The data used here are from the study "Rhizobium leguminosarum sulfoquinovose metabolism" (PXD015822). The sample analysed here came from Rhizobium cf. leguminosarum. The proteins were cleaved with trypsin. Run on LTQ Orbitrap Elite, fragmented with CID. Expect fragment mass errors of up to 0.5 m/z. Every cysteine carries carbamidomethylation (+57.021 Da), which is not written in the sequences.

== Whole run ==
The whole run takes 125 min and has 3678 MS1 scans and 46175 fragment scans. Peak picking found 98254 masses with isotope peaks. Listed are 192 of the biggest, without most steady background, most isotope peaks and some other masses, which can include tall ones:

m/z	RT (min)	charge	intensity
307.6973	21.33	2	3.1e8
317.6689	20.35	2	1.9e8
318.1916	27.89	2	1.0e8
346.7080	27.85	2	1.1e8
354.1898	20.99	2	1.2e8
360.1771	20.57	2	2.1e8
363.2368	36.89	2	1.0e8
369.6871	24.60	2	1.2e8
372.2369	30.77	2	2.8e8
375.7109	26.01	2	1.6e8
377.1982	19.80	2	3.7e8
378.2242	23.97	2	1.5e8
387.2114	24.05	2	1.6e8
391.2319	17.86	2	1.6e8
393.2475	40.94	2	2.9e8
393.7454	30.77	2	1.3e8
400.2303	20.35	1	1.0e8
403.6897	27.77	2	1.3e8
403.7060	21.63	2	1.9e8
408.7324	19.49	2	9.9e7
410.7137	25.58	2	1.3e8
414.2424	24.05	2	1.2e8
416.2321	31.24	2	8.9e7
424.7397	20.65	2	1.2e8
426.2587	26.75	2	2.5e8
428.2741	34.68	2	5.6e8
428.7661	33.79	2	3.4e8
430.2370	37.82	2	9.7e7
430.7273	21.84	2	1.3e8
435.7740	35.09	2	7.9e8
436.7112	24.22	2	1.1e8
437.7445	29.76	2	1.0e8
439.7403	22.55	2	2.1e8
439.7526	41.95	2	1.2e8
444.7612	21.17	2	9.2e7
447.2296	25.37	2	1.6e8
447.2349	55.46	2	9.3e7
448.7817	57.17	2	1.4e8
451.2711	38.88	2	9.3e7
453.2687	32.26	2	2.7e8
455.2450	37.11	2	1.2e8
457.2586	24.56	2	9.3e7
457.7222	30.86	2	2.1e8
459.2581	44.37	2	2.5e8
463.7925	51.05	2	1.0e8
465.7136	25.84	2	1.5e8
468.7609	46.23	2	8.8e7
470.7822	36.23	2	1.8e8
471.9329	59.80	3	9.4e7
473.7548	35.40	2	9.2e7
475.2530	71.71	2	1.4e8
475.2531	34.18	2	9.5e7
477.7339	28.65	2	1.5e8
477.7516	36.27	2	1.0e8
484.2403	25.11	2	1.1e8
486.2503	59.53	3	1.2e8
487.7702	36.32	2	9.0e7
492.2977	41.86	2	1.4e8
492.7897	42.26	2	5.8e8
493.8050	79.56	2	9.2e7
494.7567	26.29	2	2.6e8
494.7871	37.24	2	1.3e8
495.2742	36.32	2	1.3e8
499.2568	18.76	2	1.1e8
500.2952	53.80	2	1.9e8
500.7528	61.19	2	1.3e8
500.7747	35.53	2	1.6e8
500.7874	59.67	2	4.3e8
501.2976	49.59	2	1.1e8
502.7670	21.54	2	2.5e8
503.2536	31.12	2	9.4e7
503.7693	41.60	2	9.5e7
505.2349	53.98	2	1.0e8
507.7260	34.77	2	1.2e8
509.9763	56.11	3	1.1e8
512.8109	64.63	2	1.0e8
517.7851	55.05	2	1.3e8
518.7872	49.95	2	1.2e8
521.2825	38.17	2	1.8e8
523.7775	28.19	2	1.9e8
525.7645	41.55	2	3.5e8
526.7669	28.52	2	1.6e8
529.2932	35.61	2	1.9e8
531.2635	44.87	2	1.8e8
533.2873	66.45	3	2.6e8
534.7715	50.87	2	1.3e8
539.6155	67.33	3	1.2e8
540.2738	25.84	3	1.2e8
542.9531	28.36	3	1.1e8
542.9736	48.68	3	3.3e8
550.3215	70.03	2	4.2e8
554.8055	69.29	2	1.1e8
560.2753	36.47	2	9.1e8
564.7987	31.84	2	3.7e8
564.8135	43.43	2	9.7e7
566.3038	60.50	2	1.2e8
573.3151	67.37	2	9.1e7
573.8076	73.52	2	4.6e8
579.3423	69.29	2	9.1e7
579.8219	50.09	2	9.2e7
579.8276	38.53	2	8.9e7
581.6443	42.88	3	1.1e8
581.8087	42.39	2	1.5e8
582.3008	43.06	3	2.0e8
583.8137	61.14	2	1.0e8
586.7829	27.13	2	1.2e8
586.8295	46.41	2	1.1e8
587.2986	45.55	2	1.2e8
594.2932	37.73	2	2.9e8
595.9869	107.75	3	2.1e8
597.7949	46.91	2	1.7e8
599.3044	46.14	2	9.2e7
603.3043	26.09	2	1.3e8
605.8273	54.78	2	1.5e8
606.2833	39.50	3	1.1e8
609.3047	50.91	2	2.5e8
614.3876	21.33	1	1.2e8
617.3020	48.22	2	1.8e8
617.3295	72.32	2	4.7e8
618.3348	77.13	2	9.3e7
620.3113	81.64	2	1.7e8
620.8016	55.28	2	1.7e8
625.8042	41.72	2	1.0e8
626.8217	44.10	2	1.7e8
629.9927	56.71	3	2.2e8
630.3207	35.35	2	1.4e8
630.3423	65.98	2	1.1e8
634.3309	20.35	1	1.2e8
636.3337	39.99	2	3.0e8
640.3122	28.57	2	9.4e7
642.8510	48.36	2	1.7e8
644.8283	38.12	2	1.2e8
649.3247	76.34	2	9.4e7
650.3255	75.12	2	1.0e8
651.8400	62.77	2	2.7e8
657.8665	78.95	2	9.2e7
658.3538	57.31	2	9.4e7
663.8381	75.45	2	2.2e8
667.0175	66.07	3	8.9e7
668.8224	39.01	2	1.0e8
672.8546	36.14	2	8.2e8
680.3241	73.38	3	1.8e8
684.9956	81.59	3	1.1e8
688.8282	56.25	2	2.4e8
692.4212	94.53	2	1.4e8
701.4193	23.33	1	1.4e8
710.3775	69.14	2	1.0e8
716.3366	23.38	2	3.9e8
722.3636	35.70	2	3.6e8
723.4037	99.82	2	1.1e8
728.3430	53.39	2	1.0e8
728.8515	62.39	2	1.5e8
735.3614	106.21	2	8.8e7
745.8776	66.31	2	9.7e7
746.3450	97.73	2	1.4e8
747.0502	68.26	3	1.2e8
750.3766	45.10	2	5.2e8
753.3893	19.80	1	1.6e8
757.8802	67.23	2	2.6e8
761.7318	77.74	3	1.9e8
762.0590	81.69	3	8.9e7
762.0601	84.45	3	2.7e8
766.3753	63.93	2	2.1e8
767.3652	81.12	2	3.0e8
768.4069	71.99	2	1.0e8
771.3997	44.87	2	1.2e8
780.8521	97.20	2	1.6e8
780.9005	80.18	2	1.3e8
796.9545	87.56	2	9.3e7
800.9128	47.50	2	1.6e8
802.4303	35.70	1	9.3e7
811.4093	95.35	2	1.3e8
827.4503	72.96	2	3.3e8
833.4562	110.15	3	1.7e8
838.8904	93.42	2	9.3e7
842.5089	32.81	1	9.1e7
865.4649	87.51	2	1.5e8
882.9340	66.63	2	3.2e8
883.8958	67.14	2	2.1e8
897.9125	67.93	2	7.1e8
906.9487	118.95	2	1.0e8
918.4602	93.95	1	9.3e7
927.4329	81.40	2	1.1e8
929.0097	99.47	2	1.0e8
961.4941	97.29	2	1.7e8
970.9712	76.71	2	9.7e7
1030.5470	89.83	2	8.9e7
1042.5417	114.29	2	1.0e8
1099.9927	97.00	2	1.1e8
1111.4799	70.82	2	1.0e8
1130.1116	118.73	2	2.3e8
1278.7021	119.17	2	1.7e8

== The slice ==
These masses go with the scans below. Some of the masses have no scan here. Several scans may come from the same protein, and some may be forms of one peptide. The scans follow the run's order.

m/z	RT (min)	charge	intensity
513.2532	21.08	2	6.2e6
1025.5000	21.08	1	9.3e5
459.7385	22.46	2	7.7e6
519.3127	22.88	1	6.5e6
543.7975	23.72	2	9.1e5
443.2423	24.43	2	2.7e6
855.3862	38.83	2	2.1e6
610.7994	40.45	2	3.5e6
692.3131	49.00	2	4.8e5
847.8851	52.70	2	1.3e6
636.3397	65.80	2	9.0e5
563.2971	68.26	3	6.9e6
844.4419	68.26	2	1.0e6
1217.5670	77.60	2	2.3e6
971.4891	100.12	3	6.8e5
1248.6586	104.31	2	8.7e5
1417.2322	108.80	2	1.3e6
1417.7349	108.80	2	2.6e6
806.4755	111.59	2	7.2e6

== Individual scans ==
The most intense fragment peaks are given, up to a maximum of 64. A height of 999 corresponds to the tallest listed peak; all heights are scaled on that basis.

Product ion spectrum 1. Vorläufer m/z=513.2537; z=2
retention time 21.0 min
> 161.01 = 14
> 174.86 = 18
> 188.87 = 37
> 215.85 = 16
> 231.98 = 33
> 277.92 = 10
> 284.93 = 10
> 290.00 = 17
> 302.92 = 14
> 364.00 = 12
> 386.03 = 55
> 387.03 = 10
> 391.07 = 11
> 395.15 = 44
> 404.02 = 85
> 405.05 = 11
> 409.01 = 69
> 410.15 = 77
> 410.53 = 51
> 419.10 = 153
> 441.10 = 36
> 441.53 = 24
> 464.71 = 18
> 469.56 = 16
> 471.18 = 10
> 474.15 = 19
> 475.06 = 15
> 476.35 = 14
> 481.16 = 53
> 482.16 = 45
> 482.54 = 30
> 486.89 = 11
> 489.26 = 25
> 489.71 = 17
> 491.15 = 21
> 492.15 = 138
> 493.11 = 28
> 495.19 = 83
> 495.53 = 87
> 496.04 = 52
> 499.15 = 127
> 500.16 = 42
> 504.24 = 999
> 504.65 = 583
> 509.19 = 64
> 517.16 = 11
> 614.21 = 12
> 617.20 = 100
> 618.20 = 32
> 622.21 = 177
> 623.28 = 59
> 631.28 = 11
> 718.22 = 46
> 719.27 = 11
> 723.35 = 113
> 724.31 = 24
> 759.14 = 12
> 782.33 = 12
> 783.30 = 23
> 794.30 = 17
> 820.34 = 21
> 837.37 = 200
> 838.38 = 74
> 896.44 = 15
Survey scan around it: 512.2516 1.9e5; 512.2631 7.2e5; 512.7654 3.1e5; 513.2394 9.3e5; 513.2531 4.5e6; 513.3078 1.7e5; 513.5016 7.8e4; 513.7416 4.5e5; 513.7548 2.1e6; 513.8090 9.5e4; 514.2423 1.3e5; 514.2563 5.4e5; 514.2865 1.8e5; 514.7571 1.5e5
Marked peaks: 231.98 -> y2 +GR; 395.15 -> y3 +Y; 509.19 -> y4 +N; 622.21 -> y5 +I; 723.35 -> y6 +T; 837.37 -> y7 +N; 419.10 -> y7²⁺; 404.02 -> b4; 491.15 -> y4-H2O; 492.15 -> y4-NH3; 820.34 -> y7-NH3; 386.03 -> b4-H2O; 499.15 -> b5-H2O; 489.26 -> a5; 504.24 -> parent-H2O²⁺; 405.05 -> b4 isotope; 493.11 -> y4-NH3 isotope; 623.28 -> y5 isotope; 724.31 -> y6 isotope; 838.38 -> y7 isotope
Leading candidate: STNTINYGR
ID confidence: 0.99

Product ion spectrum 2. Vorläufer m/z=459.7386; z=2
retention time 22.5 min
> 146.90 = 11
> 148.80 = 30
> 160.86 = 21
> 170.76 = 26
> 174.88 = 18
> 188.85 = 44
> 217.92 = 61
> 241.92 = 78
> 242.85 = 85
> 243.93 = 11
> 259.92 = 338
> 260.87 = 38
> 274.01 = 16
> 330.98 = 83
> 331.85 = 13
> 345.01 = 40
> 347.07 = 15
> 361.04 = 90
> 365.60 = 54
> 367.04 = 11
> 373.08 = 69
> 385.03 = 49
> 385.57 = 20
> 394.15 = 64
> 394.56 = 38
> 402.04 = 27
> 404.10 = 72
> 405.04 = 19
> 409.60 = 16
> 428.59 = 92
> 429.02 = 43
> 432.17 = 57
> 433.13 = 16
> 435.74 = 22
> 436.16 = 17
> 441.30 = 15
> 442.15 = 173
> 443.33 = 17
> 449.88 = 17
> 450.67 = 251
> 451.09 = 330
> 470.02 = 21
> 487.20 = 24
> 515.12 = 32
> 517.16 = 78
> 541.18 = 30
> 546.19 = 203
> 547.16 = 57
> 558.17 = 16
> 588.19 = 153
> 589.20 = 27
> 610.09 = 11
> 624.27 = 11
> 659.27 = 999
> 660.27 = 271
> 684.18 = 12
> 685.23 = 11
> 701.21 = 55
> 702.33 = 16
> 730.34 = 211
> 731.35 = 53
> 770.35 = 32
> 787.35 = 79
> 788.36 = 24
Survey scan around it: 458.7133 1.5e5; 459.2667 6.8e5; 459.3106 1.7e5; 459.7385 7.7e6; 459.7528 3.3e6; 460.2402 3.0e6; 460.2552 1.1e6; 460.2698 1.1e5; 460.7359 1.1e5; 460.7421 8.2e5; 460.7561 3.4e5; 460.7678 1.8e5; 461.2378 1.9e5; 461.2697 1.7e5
Marked peaks: 217.92 -> y2 +AK; 404.10 -> y4 +GE; 517.16 -> y5 +L; 588.19 -> y6 +A; 659.27 -> y7 +A; 787.35 -> y8 +Q; 394.15 -> y8²⁺; 259.92 -> b2 +MQ; 330.98 -> b3 +A; 402.04 -> b4 +A; 515.12 -> b5 +L; 701.21 -> b7 +GE; 770.35 -> y8-NH3; 241.92 -> b2-H2O; 242.85 -> b2-NH3; 385.03 -> b4-NH3; 451.09 -> parent-H2O²⁺; 405.04 -> y4 isotope; 589.20 -> y6 isotope; 660.27 -> y7 isotope; 702.33 -> b7 isotope; 788.36 -> y8 isotope
Leading candidate: MQAALGEAK
ID confidence: 0.99

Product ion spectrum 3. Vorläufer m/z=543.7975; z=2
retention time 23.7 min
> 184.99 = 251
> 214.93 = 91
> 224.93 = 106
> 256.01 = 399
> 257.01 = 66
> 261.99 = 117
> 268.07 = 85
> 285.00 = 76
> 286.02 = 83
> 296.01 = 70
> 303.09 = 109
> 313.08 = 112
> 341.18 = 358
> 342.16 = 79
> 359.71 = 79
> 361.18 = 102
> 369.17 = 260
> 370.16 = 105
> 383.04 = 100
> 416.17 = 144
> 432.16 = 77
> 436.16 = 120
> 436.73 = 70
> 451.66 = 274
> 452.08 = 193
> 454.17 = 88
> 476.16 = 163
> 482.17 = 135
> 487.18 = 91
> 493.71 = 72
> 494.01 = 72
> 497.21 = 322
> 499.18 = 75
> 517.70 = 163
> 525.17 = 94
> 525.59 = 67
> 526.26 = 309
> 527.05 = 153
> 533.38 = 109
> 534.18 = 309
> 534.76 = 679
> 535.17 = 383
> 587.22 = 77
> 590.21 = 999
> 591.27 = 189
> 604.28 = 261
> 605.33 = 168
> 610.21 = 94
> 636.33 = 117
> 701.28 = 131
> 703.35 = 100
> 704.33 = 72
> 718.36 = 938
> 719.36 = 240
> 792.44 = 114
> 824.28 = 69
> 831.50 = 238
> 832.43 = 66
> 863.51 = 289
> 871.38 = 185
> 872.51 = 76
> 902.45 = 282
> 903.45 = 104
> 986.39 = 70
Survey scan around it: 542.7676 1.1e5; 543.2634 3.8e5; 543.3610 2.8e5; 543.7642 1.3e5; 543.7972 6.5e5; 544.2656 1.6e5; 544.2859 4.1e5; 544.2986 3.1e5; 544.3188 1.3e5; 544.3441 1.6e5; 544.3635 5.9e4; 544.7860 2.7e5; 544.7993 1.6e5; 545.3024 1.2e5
Marked peaks: 303.09 -> y2 +QR; 432.16 -> y3 +E; 533.38 -> y4 +T; 590.21 -> y5 +G; 718.36 -> y6 +Q; 359.71 -> y6²⁺; 831.50 -> y7 +I; 416.17 -> y7²⁺; 902.45 -> y8 +A; 451.66 -> y8²⁺; 487.18 -> y9²⁺ +A; 184.99 -> b2 +LA; 256.01 -> b3 +A; 369.17 -> b4 +I; 497.21 -> b5 +Q; 285.00 -> y2-H2O; 286.02 -> y2-NH3; 701.28 -> y6-NH3; 341.18 -> a4; 534.76 -> parent-H2O²⁺; 591.27 -> y5 isotope; 719.36 -> y6 isotope; 832.43 -> y7 isotope; 903.45 -> y8 isotope
Leading candidate: LAAIQGTEQR
ID confidence: 0.99

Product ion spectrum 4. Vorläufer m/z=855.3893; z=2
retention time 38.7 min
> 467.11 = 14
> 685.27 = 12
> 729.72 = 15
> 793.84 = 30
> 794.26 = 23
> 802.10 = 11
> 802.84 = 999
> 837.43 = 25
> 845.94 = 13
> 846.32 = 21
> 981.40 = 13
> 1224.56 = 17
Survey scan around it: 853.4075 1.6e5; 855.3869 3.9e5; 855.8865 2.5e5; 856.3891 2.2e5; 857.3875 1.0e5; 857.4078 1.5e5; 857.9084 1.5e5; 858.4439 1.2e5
Marked peaks: none made
Leading candidate: no reliable match

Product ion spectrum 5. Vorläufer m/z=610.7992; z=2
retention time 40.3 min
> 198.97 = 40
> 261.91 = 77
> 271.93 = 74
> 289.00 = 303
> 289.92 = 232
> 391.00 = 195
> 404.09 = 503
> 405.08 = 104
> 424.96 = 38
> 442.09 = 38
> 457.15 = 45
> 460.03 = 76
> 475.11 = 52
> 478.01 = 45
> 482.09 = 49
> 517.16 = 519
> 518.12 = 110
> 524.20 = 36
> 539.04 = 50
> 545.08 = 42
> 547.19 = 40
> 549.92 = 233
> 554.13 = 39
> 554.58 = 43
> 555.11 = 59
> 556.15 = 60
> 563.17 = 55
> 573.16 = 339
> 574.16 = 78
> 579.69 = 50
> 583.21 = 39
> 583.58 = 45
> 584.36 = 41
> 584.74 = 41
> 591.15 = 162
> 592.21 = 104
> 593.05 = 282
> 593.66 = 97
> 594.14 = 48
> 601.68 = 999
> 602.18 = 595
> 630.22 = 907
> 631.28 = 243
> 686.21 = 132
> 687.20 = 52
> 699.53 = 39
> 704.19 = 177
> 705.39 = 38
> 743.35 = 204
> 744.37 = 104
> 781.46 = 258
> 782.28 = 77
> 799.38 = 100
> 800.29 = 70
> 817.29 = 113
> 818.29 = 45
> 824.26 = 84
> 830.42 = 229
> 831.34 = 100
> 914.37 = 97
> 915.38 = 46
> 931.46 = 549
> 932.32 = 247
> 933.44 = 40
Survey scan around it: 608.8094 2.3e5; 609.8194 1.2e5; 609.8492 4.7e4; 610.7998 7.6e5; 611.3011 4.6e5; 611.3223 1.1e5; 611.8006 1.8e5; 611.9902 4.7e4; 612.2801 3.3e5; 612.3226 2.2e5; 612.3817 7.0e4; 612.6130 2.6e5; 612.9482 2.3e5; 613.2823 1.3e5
Marked peaks: 289.00 -> y2 +NR; 404.09 -> y3 +D; 517.16 -> y4 +I; 630.22 -> y5 +L; 743.35 -> y6 +I; 830.42 -> y7 +S; 931.46 -> y8 +T; 391.00 -> b3 +CET; 478.01 -> b4 +S; 591.15 -> b5 +I; 704.19 -> b6 +L; 817.29 -> b7 +I; 460.03 -> b4-H2O; 573.16 -> b5-H2O; 686.21 -> b6-H2O; 799.38 -> b7-H2O; 261.91 -> a2; 563.17 -> a5; 914.37 -> b8-H2O or y8-NH3; 601.68 -> parent-H2O²⁺; 405.08 -> y3 isotope; 518.12 -> y4 isotope; 574.16 -> b5-H2O isotope; 631.28 -> y5 isotope; 687.20 -> b6-H2O isotope; 705.39 -> b6 isotope; 744.37 -> y6 isotope; 818.29 -> b7 isotope; 831.34 -> y7 isotope
Leading candidate: CETSILIDNR
ID confidence: 0.99

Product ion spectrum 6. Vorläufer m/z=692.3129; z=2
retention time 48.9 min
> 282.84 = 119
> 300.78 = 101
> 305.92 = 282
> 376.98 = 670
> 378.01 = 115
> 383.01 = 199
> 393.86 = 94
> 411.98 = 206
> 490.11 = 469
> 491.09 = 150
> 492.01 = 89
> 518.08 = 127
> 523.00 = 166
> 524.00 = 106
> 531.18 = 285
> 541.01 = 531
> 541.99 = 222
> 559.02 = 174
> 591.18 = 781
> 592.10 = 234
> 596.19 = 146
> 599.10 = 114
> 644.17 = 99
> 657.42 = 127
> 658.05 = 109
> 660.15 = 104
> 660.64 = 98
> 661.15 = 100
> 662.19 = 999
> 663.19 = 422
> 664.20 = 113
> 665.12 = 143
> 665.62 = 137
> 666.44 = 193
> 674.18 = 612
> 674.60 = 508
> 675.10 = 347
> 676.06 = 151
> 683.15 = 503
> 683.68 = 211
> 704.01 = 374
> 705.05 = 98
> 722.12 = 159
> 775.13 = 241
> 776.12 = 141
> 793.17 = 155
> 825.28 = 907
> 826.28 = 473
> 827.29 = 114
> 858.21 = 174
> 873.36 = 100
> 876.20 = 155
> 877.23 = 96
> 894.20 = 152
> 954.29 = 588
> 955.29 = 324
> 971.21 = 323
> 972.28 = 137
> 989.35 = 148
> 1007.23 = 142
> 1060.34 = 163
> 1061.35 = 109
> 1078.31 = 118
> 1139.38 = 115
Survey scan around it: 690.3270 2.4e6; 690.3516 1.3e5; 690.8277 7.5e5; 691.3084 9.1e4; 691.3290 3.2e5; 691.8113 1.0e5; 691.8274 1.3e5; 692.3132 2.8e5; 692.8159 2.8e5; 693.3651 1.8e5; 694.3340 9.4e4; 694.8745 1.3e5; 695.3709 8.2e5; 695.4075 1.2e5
Marked peaks: 305.92 -> y2 +MR; 376.98 -> y3 +A; 490.11 -> y4 +L; 591.18 -> y5 +T; 662.19 -> y6 +A; 825.28 -> y7 +Y; 954.29 -> y8 +E; 1139.38 -> y10 +GQ; 559.02 -> b5; 722.12 -> b6 +Y; 793.17 -> b7 +A; 894.20 -> b8 +T; 1007.23 -> b9 +L; 1078.31 -> b10 +A; 644.17 -> y6-H2O; 411.98 -> b4-H2O; 541.01 -> b5-H2O; 775.13 -> b7-H2O; 876.20 -> b8-H2O; 989.35 -> b9-H2O; 1060.34 -> b10-H2O; 683.15 -> parent-H2O²⁺; 378.01 -> y3 isotope; 491.09 -> y4 isotope; 592.10 -> y5 isotope; 663.19 -> y6 isotope; 826.28 -> y7 isotope; 877.23 -> b8-H2O isotope; 955.29 -> y8 isotope; 1061.35 -> b10-H2O isotope
Leading candidate: EDGQEYATLAMR
ID confidence: 0.99

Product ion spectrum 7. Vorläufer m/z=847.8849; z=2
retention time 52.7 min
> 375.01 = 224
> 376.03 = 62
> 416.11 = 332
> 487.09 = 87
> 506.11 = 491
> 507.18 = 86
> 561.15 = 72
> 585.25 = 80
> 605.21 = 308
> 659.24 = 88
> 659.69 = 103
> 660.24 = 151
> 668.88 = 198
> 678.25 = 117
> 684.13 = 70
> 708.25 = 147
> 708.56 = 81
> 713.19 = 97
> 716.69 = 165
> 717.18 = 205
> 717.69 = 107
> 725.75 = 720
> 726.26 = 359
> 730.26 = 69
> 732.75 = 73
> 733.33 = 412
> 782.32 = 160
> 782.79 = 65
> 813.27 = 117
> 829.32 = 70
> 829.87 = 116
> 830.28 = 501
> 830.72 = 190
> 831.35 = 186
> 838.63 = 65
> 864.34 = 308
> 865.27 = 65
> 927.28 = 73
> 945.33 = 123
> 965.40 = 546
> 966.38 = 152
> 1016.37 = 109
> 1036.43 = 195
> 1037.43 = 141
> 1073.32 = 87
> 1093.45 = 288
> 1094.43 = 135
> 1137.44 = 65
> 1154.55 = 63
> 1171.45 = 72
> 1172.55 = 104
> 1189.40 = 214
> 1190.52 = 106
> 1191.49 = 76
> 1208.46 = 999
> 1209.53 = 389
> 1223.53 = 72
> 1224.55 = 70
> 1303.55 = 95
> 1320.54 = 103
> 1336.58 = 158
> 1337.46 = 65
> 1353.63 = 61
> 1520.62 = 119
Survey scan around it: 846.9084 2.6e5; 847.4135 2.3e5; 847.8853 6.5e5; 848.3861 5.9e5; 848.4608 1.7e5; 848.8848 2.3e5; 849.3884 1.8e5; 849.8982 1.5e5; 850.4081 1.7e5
Marked peaks: 375.01 -> y3 +AER; 506.11 -> y4 +M; 605.21 -> y5 +V; 733.33 -> y6 +Q; 864.34 -> y7 +M; 965.40 -> y8 +T; 1036.43 -> y9 +A; 1093.45 -> y10 +G; 1208.46 -> y11 +N[Deamidated]; 1336.58 -> y12 +Q; 668.88 -> y12²⁺; 725.75 -> y13²⁺ +N; 782.32 -> y14²⁺ +L; 487.09 -> b4; 659.24 -> b6 +N[Deamidated]G; 730.26 -> b7 +A; 831.35 -> b8 +T; 1189.40 -> b11 +MQV; 1320.54 -> b12 +M; 1520.62 -> b14 +AE; 585.25 -> b5-NH3; 713.19 -> b7-NH3; 813.27 -> b8-H2O; 945.33 -> b9-NH3; 1073.32 -> b10-NH3; 1171.45 -> b11-H2O; 1303.55 -> b12-NH3; 376.03 -> y3 isotope; 507.18 -> y4 isotope; 865.27 -> y7 isotope; 966.38 -> y8 isotope; 1037.43 -> y9 isotope; 1094.43 -> y10 isotope; 1190.52 -> b11 isotope; 1209.53 -> y11 isotope; 1337.46 -> y12 isotope
Leading candidate: MLNQN[Deamidated]GATMQVMAER
ID confidence: 0.98

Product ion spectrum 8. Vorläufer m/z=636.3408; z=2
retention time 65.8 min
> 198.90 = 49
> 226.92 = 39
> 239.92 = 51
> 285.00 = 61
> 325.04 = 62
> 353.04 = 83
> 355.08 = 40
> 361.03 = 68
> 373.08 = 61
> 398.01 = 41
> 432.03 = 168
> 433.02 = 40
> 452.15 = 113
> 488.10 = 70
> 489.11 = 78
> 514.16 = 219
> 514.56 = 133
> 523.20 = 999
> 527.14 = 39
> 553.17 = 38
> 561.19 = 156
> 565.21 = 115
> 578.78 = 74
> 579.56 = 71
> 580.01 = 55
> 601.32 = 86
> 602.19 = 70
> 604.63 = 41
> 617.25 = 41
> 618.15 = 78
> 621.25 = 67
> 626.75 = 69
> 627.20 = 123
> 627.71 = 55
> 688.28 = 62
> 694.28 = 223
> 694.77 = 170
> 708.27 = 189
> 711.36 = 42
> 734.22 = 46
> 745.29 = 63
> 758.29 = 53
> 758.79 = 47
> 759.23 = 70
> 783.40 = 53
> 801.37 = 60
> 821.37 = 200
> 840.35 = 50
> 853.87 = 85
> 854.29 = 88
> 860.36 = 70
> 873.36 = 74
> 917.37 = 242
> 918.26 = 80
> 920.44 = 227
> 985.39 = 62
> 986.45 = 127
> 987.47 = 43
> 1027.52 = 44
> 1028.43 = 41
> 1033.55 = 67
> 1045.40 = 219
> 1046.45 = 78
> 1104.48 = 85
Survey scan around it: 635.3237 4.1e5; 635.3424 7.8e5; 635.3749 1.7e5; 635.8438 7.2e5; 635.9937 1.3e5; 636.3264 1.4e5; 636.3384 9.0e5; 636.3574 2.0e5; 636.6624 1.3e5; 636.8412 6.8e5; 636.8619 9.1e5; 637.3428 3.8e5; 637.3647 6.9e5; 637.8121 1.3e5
Marked peaks: 361.03 -> y2 +WR; 432.03 -> y3 +A; 561.19 -> y4 +E; 745.29 -> y6 +IA; 860.36 -> y7 +D; 917.37 -> y8 +G; 1045.40 -> y9 +Q; 523.20 -> y9²⁺; 355.08 -> b3 +LLQ; 527.14 -> b5 +GD; 711.36 -> b7 +IA; 840.35 -> b8 +E; 1027.52 -> y9-H2O; 514.16 -> y9-H2O²⁺; 694.28 -> b7-NH3; 627.20 -> parent-H2O²⁺; 433.02 -> y3 isotope; 918.26 -> y8 isotope; 1046.45 -> y9 isotope
Leading candidate: LLQGDIAEAWR
ID confidence: 0.99

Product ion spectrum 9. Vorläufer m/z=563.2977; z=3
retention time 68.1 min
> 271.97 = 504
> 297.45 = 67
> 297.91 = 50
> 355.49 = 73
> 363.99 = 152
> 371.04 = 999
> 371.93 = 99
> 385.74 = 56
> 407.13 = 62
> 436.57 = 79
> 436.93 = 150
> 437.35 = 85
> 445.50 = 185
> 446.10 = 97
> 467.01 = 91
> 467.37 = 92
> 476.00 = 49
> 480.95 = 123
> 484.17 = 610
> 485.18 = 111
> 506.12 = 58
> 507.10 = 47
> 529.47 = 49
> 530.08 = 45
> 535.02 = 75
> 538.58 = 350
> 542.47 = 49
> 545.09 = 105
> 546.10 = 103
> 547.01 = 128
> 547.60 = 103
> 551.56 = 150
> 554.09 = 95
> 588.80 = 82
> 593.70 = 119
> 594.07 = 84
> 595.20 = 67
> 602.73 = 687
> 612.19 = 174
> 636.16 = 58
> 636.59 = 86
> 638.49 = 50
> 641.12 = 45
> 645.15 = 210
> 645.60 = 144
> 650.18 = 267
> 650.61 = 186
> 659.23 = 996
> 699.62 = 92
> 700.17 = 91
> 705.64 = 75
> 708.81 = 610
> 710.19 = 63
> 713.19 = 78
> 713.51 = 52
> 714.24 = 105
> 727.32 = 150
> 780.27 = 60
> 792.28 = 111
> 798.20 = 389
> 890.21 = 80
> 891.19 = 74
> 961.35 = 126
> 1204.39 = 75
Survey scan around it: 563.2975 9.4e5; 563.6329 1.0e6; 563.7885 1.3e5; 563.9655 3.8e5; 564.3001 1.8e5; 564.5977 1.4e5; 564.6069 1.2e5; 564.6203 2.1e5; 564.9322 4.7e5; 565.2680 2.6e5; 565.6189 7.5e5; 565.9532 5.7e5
Marked peaks: 271.97 -> y2 +PR; 371.04 -> y3 +V; 484.17 -> y4 +L; 727.32 -> y6 +DQ; 363.99 -> y6²⁺; 890.21 -> y7 +Y; 445.50 -> y7²⁺; 714.24 -> y12²⁺; 798.20 -> b7; 961.35 -> b8 +Y; 480.95 -> b8²⁺; 1204.39 -> b10 +DQ; 602.73 -> b10²⁺; 659.23 -> b11²⁺ +L; 708.81 -> b12²⁺ +V; 710.19 -> y6-NH3; 436.57 -> y7-H2O²⁺; 780.27 -> b7-H2O; 593.70 -> b10-H2O²⁺; 650.18 -> b11-H2O²⁺; 538.58 -> b9²⁺ or y9²⁺; 612.19 -> y5 or b5; 700.17 -> b12-NH3²⁺ or b12-H2O²⁺; 371.93 -> y3 isotope; 485.18 -> y4 isotope
Leading candidate: LFVHDSVYDQLVPR
ID confidence: 0.99

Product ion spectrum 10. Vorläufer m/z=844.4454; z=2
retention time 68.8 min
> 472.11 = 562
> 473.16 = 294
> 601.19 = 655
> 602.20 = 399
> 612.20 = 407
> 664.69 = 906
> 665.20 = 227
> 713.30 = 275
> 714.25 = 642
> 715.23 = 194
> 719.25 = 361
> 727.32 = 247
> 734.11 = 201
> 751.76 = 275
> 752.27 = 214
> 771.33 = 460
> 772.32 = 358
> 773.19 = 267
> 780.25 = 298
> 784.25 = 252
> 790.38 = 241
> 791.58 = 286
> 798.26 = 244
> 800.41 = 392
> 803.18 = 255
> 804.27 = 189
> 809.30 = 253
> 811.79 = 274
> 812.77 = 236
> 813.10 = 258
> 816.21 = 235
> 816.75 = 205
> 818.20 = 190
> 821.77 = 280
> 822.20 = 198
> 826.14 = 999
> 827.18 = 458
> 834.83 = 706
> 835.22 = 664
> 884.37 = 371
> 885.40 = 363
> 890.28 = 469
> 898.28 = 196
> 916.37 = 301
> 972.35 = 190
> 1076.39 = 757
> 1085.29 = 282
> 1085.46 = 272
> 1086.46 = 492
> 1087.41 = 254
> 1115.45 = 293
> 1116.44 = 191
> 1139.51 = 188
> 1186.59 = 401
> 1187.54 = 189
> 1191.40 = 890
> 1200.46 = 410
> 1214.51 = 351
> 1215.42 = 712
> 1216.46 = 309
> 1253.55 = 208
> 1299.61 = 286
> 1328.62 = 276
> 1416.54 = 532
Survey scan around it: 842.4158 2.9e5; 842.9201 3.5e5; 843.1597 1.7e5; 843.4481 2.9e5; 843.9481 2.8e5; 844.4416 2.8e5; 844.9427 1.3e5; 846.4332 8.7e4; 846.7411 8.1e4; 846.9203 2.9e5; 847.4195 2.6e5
The same neutral mass as scan 9, at another charge. Shared peaks include that scan's b7, y6, y7 and y12²⁺.
Marked peaks: 727.32 -> y6; 890.28 -> y7 +Y; 1076.39 -> y9 +SV; 1191.40 -> y10 +D; 1328.62 -> y11 +H; 664.69 -> y11²⁺; 714.25 -> y12²⁺ +V; 798.26 -> b7; 1416.54 -> b12; 972.35 -> y8-NH3; 780.25 -> b7-H2O; 612.20 -> y5 or b5; 835.22 -> parent-H2O²⁺
Leading candidate: LFVHDSVYDQLVPR
ID confidence: 0.99

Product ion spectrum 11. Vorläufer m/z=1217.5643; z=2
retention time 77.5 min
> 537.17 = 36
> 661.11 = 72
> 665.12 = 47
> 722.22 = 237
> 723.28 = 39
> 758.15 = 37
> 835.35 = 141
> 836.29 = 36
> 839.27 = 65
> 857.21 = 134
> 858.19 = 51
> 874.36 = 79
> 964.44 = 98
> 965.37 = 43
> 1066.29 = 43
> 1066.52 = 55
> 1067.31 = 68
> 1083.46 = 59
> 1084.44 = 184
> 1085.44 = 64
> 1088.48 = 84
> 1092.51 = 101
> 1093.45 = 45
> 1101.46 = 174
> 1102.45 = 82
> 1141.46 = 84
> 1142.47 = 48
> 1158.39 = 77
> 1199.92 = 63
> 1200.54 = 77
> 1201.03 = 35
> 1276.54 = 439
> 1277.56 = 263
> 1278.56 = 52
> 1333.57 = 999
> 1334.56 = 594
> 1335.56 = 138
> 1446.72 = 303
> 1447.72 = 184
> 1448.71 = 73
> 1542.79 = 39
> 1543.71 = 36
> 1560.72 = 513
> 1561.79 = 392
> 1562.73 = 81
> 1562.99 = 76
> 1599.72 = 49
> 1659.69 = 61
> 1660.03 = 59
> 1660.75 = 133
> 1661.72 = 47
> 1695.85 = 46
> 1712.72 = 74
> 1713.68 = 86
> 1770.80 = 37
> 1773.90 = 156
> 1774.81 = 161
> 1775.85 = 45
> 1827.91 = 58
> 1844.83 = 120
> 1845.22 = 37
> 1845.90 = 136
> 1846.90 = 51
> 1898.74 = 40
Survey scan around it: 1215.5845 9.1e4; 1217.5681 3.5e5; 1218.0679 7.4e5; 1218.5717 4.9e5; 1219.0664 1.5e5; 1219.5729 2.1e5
Marked peaks: 537.17 -> y5; 722.22 -> y8 +GGA; 835.35 -> y9 +I; 964.44 -> y10 +E; 1092.51 -> y12 +GA; 1276.54 -> y14 +PS; 1333.57 -> y15 +G; 1446.72 -> y16 +L; 1560.72 -> y17 +N; 1659.69 -> y18 +V; 1773.90 -> y19 +N; 1844.83 -> y20 +A; 1088.48 -> y23²⁺ +CGI; 661.11 -> b7; 874.36 -> b9 +NV; 1101.46 -> b11 +NL; 1158.39 -> b12 +G; 1599.72 -> b17; 1712.72 -> b18 +I; 1542.79 -> y17-H2O; 1827.91 -> y20-NH3; 758.15 -> b8-NH3; 857.21 -> b9-NH3; 1083.46 -> b11-H2O; 1084.44 -> b11-NH3; 1141.46 -> b12-NH3; 1695.85 -> b18-NH3; 723.28 -> y8 isotope; 836.29 -> y9 isotope; 858.19 -> b9-NH3 isotope; 965.37 -> y10 isotope; 1085.44 -> b11-NH3 isotope; 1093.45 -> y12 isotope; 1102.45 -> b11 isotope; 1142.47 -> b12-NH3 isotope; 1277.56 -> y14 isotope; 1334.56 -> y15 isotope; 1447.72 -> y16 isotope; 1561.79 -> y17 isotope; 1713.68 -> b18 isotope; 1774.81 -> y19 isotope
Leading candidate: GSDCGIANVNLGPSGAEIGGAFGGEK
ID confidence: 0.99

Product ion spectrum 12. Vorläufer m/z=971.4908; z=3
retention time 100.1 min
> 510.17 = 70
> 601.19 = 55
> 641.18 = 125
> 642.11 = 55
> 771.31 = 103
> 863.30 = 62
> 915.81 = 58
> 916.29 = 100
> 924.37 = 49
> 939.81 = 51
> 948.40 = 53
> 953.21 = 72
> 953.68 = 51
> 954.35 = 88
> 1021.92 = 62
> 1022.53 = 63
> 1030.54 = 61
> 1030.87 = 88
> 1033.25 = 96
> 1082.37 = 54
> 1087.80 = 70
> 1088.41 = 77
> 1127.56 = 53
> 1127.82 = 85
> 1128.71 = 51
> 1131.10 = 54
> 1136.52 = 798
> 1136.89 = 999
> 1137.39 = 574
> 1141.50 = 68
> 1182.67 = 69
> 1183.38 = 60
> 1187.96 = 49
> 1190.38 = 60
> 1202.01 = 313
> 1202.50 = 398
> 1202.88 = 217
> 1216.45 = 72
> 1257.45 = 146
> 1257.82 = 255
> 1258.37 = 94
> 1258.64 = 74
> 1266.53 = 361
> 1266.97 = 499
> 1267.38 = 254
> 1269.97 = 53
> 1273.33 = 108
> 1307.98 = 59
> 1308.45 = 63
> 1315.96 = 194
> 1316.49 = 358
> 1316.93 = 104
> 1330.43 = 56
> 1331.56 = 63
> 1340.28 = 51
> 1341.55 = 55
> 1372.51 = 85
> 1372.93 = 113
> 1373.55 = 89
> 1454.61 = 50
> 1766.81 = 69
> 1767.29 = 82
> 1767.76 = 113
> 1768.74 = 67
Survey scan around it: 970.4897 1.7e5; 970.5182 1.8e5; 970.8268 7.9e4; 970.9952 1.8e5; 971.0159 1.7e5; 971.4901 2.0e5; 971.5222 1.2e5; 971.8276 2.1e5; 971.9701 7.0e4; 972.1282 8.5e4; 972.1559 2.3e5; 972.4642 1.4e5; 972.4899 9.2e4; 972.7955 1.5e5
Marked peaks: 1182.67 -> y10; 1030.87 -> y18²⁺; 1136.89 -> y20²⁺ +PD; 1202.50 -> y21²⁺ +M; 1266.97 -> y22²⁺ +E; 1316.49 -> y23²⁺ +V; 1372.93 -> y24²⁺ +L; 510.17 -> b5; 641.18 -> b6 +M; 1082.37 -> b10; 1127.82 -> y20-H2O²⁺; 1257.82 -> y22-H2O²⁺; 916.29 -> y16²⁺ or b17²⁺; 642.11 -> b6 isotope
Leading candidate: PALVEMPDQTGPVEHETFAPILYVMK
ID confidence: 0.90

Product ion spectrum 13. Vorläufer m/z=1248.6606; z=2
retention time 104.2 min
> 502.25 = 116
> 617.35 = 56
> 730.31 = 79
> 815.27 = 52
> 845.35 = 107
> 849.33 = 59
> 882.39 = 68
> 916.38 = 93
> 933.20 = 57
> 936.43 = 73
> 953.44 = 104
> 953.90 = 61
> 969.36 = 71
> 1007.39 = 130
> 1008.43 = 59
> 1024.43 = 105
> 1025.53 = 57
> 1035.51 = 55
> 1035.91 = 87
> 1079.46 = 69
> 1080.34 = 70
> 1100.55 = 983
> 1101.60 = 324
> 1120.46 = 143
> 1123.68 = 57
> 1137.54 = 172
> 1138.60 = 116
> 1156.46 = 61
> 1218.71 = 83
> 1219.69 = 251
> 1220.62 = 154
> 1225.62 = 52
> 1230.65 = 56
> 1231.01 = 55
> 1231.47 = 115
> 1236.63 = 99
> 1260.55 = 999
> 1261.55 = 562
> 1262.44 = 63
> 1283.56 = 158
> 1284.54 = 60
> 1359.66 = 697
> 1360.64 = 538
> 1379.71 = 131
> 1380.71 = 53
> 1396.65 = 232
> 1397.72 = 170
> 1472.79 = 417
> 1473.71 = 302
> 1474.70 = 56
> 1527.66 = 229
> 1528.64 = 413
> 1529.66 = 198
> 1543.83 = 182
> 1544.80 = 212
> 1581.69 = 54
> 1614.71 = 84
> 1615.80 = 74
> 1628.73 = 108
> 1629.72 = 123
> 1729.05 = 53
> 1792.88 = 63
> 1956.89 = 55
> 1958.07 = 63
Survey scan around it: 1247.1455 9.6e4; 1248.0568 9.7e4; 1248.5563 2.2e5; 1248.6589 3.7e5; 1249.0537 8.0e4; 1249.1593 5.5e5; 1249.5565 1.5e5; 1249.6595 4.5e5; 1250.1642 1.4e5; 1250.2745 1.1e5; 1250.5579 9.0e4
Marked peaks: 502.25 -> y4; 617.35 -> y5 +D; 730.31 -> y6 +L; 845.35 -> y7 +D; 916.38 -> y8 +A; 1100.55 -> y10 +PS; 1260.55 -> y11 +C; 1359.66 -> y12 +V; 1472.79 -> y13 +I; 1543.83 -> y14 +A; 1614.71 -> y15 +A; 1956.89 -> y19; 1035.91 -> y20²⁺ +L; 1156.46 -> y22²⁺ +LE; 882.39 -> b9; 953.44 -> b10 +A; 1024.43 -> b11 +A; 1137.54 -> b12 +I; 1236.63 -> b13 +V; 1396.65 -> b14 +C; 936.43 -> b10-NH3; 1007.39 -> b11-NH3; 1120.46 -> b12-NH3; 1218.71 -> b13-H2O; 1219.69 -> b13-NH3; 1379.71 -> b14-NH3; 1008.43 -> b11-NH3 isotope; 1025.53 -> b11 isotope; 1101.60 -> y10 isotope; 1138.60 -> b12 isotope; 1220.62 -> b13-NH3 isotope; 1261.55 -> y11 isotope; 1360.64 -> y12 isotope; 1380.71 -> b14-NH3 isotope; 1397.72 -> b14 isotope; 1473.71 -> y13 isotope; 1544.80 -> y14 isotope; 1615.80 -> y15 isotope; 1958.07 -> y19 isotope
Leading candidate: AILELGGNNAAIVCPSADLDLTLR
ID confidence: 0.99

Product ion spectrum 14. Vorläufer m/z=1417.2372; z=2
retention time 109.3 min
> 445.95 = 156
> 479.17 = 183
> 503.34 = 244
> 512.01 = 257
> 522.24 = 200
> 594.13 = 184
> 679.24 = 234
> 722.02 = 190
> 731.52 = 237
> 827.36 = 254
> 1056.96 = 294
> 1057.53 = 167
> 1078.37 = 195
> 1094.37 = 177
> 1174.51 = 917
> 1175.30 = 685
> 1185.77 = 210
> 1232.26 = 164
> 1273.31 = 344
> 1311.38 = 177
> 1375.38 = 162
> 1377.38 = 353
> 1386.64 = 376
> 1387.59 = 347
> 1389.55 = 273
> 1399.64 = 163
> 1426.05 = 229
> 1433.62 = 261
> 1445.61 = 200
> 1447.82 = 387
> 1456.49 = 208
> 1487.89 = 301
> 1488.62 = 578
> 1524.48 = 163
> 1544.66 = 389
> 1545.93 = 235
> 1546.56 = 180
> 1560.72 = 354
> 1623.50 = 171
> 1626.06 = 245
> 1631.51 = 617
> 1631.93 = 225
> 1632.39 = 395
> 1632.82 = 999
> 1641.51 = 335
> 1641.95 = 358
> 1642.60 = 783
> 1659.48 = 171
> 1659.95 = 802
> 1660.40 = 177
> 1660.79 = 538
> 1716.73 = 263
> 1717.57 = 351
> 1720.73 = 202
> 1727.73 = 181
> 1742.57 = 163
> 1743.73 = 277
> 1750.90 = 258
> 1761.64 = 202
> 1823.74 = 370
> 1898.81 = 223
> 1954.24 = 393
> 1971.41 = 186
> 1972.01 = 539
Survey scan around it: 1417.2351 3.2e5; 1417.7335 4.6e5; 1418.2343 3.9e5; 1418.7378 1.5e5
Marked peaks: 679.24 -> y6; 1174.51 -> y11; 1273.31 -> y12 +V; 1386.64 -> y13 +L; 1487.89 -> y14 +T; 1544.66 -> y15 +G; 1631.51 -> y16 +S; 1447.82 -> b15; 1560.72 -> b16 +L; 1659.95 -> b17 +V; 1716.73 -> b18 +G; 1743.73 -> y17-NH3; 1387.59 -> y13 isotope
Leading candidate: AYGSVTIGNPLESGTLVGPLIDGQAFEK
ID confidence: 0.90

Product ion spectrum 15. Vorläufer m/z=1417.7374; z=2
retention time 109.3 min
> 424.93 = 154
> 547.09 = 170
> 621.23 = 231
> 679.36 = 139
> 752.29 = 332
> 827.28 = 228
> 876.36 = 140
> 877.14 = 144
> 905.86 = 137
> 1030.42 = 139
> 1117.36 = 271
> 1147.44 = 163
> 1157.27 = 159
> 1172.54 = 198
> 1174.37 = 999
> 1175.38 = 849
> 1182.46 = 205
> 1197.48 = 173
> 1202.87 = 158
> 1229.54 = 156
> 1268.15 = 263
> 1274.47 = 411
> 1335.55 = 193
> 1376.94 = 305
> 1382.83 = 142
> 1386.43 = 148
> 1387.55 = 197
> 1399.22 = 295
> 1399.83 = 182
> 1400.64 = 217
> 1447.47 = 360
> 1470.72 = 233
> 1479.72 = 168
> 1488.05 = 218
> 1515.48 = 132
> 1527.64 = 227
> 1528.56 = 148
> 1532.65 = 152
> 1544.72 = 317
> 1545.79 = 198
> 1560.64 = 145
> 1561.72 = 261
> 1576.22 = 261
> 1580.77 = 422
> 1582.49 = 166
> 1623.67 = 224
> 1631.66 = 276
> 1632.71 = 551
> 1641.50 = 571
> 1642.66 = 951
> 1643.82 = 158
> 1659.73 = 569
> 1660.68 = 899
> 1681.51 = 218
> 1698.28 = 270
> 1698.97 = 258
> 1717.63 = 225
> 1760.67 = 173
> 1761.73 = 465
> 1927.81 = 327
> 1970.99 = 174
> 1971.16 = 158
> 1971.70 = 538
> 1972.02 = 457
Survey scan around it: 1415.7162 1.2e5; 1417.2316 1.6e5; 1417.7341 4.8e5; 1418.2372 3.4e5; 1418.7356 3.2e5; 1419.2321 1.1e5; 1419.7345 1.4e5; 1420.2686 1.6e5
Marked peaks: 679.36 -> y6; 1117.36 -> y10; 1174.37 -> y11 +G; 1386.43 -> y13 +LV; 1544.72 -> y15 +GT; 1631.66 -> y16 +S; 1760.67 -> y17 +E; 1970.99 -> y19 +PL; 1447.47 -> b15; 1560.64 -> b16 +L; 1659.73 -> b17 +V; 1527.64 -> y15-NH3; 1642.66 -> b17-NH3; 1532.65 -> a16; 1175.38 -> y11 isotope; 1528.56 -> y15-NH3 isotope; 1545.79 -> y15 isotope; 1643.82 -> b17-NH3 isotope
Leading candidate: AYGSVTIGNPLESGTLVGPLIDGQAFEK via the M+1 peak
ID confidence: 0.85

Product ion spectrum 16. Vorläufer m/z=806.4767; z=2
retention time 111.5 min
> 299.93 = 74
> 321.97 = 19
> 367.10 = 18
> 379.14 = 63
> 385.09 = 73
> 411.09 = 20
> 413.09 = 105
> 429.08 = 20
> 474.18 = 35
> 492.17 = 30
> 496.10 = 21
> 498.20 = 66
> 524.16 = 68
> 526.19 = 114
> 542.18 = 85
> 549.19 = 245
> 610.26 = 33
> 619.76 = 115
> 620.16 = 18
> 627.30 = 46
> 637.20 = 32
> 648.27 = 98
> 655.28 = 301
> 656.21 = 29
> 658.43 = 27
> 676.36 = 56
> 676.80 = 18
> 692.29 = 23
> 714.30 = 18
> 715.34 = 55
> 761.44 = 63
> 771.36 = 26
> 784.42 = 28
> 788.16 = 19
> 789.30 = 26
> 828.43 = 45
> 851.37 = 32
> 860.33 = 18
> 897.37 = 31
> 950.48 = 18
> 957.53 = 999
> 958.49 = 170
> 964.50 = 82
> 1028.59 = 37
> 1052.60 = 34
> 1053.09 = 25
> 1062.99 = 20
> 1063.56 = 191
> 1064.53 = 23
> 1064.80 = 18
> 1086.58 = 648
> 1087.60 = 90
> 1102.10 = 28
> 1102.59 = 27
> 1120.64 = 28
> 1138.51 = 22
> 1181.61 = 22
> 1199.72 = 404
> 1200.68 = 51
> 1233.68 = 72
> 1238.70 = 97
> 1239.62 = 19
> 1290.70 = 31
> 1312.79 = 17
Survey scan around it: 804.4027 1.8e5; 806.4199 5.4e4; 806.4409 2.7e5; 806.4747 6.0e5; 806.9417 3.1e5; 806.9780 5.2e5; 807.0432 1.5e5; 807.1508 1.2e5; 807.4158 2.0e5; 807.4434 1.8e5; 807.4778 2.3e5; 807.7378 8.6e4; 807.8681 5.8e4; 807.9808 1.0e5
Marked peaks: 379.14 -> y3 +GFR; 492.17 -> y4 +I; 549.19 -> y5 +G; 648.27 -> y6 +V; 761.44 -> y7 +L; 957.53 -> y9 +PV; 1086.58 -> y10 +E; 1199.72 -> y11 +I; 413.09 -> b4; 526.19 -> b5 +I; 655.28 -> b6 +E; 851.37 -> b8 +PV; 964.50 -> b9 +L; 1063.56 -> b10 +V; 1120.64 -> b11 +G; 1233.68 -> b12 +I; 1290.70 -> b13 +G; 474.18 -> y4-H2O; 1181.61 -> y11-H2O; 637.20 -> b6-H2O; 1102.59 -> b11-H2O; 385.09 -> a4; 498.20 -> a5; 627.30 -> a6; 656.21 -> b6 isotope; 958.49 -> y9 isotope; 1064.53 -> b10 isotope; 1087.60 -> y10 isotope; 1200.68 -> y11 isotope
Leading candidate: LADIIEPVLVGIGFR
ID confidence: 0.50
Runners-up: LADIIEPVLVGLGFR, 0.50
The I/L forms fit the peaks equally well.

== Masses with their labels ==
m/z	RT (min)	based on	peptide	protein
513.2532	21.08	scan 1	STNTINYGR	aldehyde dehydrogenase (NAD(+)) (A0A7Y2R291)
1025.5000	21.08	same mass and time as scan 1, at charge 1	STNTINYGR	aldehyde dehydrogenase (NAD(+)) (A0A7Y2R291)
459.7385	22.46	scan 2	MQAALGEAK	aldehyde dehydrogenase (NAD(+)) (A0A7Y2R291)
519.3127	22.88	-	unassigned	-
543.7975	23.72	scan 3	LAAIQGTEQR	Tim44-like domain-containing protein (A0A4Q8XTJ0)
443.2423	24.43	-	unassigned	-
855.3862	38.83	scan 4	unassigned	-
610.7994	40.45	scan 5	CETSILIDNR	rimP
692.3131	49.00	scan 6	EDGQEYATLAMR	Tim44-like domain-containing protein (A0A4Q8XTJ0)
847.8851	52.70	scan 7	MLNQN[Deamidated]GATMQVMAER	rimP
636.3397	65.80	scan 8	LLQGDIAEAWR	Tim44-like domain-containing protein (A0A4Q8XTJ0)
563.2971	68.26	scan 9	LFVHDSVYDQLVPR	aldehyde dehydrogenase (NAD(+)) (A0A7Y2R291)
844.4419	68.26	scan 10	LFVHDSVYDQLVPR	aldehyde dehydrogenase (NAD(+)) (A0A7Y2R291)
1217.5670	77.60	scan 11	GSDCGIANVNLGPSGAEIGGAFGGEK	aldehyde dehydrogenase (NAD(+)) (A0A7Y2R291)
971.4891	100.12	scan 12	PALVEMPDQTGPVEHETFAPILYVMK	aldehyde dehydrogenase (NAD(+)) (A0A7Y2R291)
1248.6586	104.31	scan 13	AILELGGNNAAIVCPSADLDLTLR	aldehyde dehydrogenase (NAD(+)) (A0A7Y2R291)
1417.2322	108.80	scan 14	AYGSVTIGNPLESGTLVGPLIDGQAFEK	aldehyde dehydrogenase (NAD(+)) (A0A7Y2R291)
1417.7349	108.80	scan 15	AYGSVTIGNPLESGTLVGPLIDGQAFEK via the M+1 peak	aldehyde dehydrogenase (NAD(+)) (A0A7Y2R291)
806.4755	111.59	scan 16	LADIIEPVLVGIGFR (I or L uncertain)	rimP

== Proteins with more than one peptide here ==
- Scans 1, 2, 9, 10, 11, 12, 13, 14 and 15: 7 peptides of aldehyde dehydrogenase (NAD(+)) (HLI17_05895, A0A7Y2R291, Rhizobium laguerreae). These scans cover residues 263-286, 306-319, 323-359, 383-408, 446-471 and 491-499 of its 512 residues.
- Scans 3, 6 and 8: 3 peptides of Tim44-like domain-containing protein (ELI03_32025, A0A4Q8XTJ0, Rhizobium leguminosarum). These scans cover residues 265-287 and 329-338 of its 340 residues.
- Scans 5, 7 and 16: 3 peptides of Ribosome maturation factor RimP (rimP, A0A7G6RH42, Rhizobium leguminosarum). These scans cover residues 25-39, 45-59 and 119-128 of its 201 residues.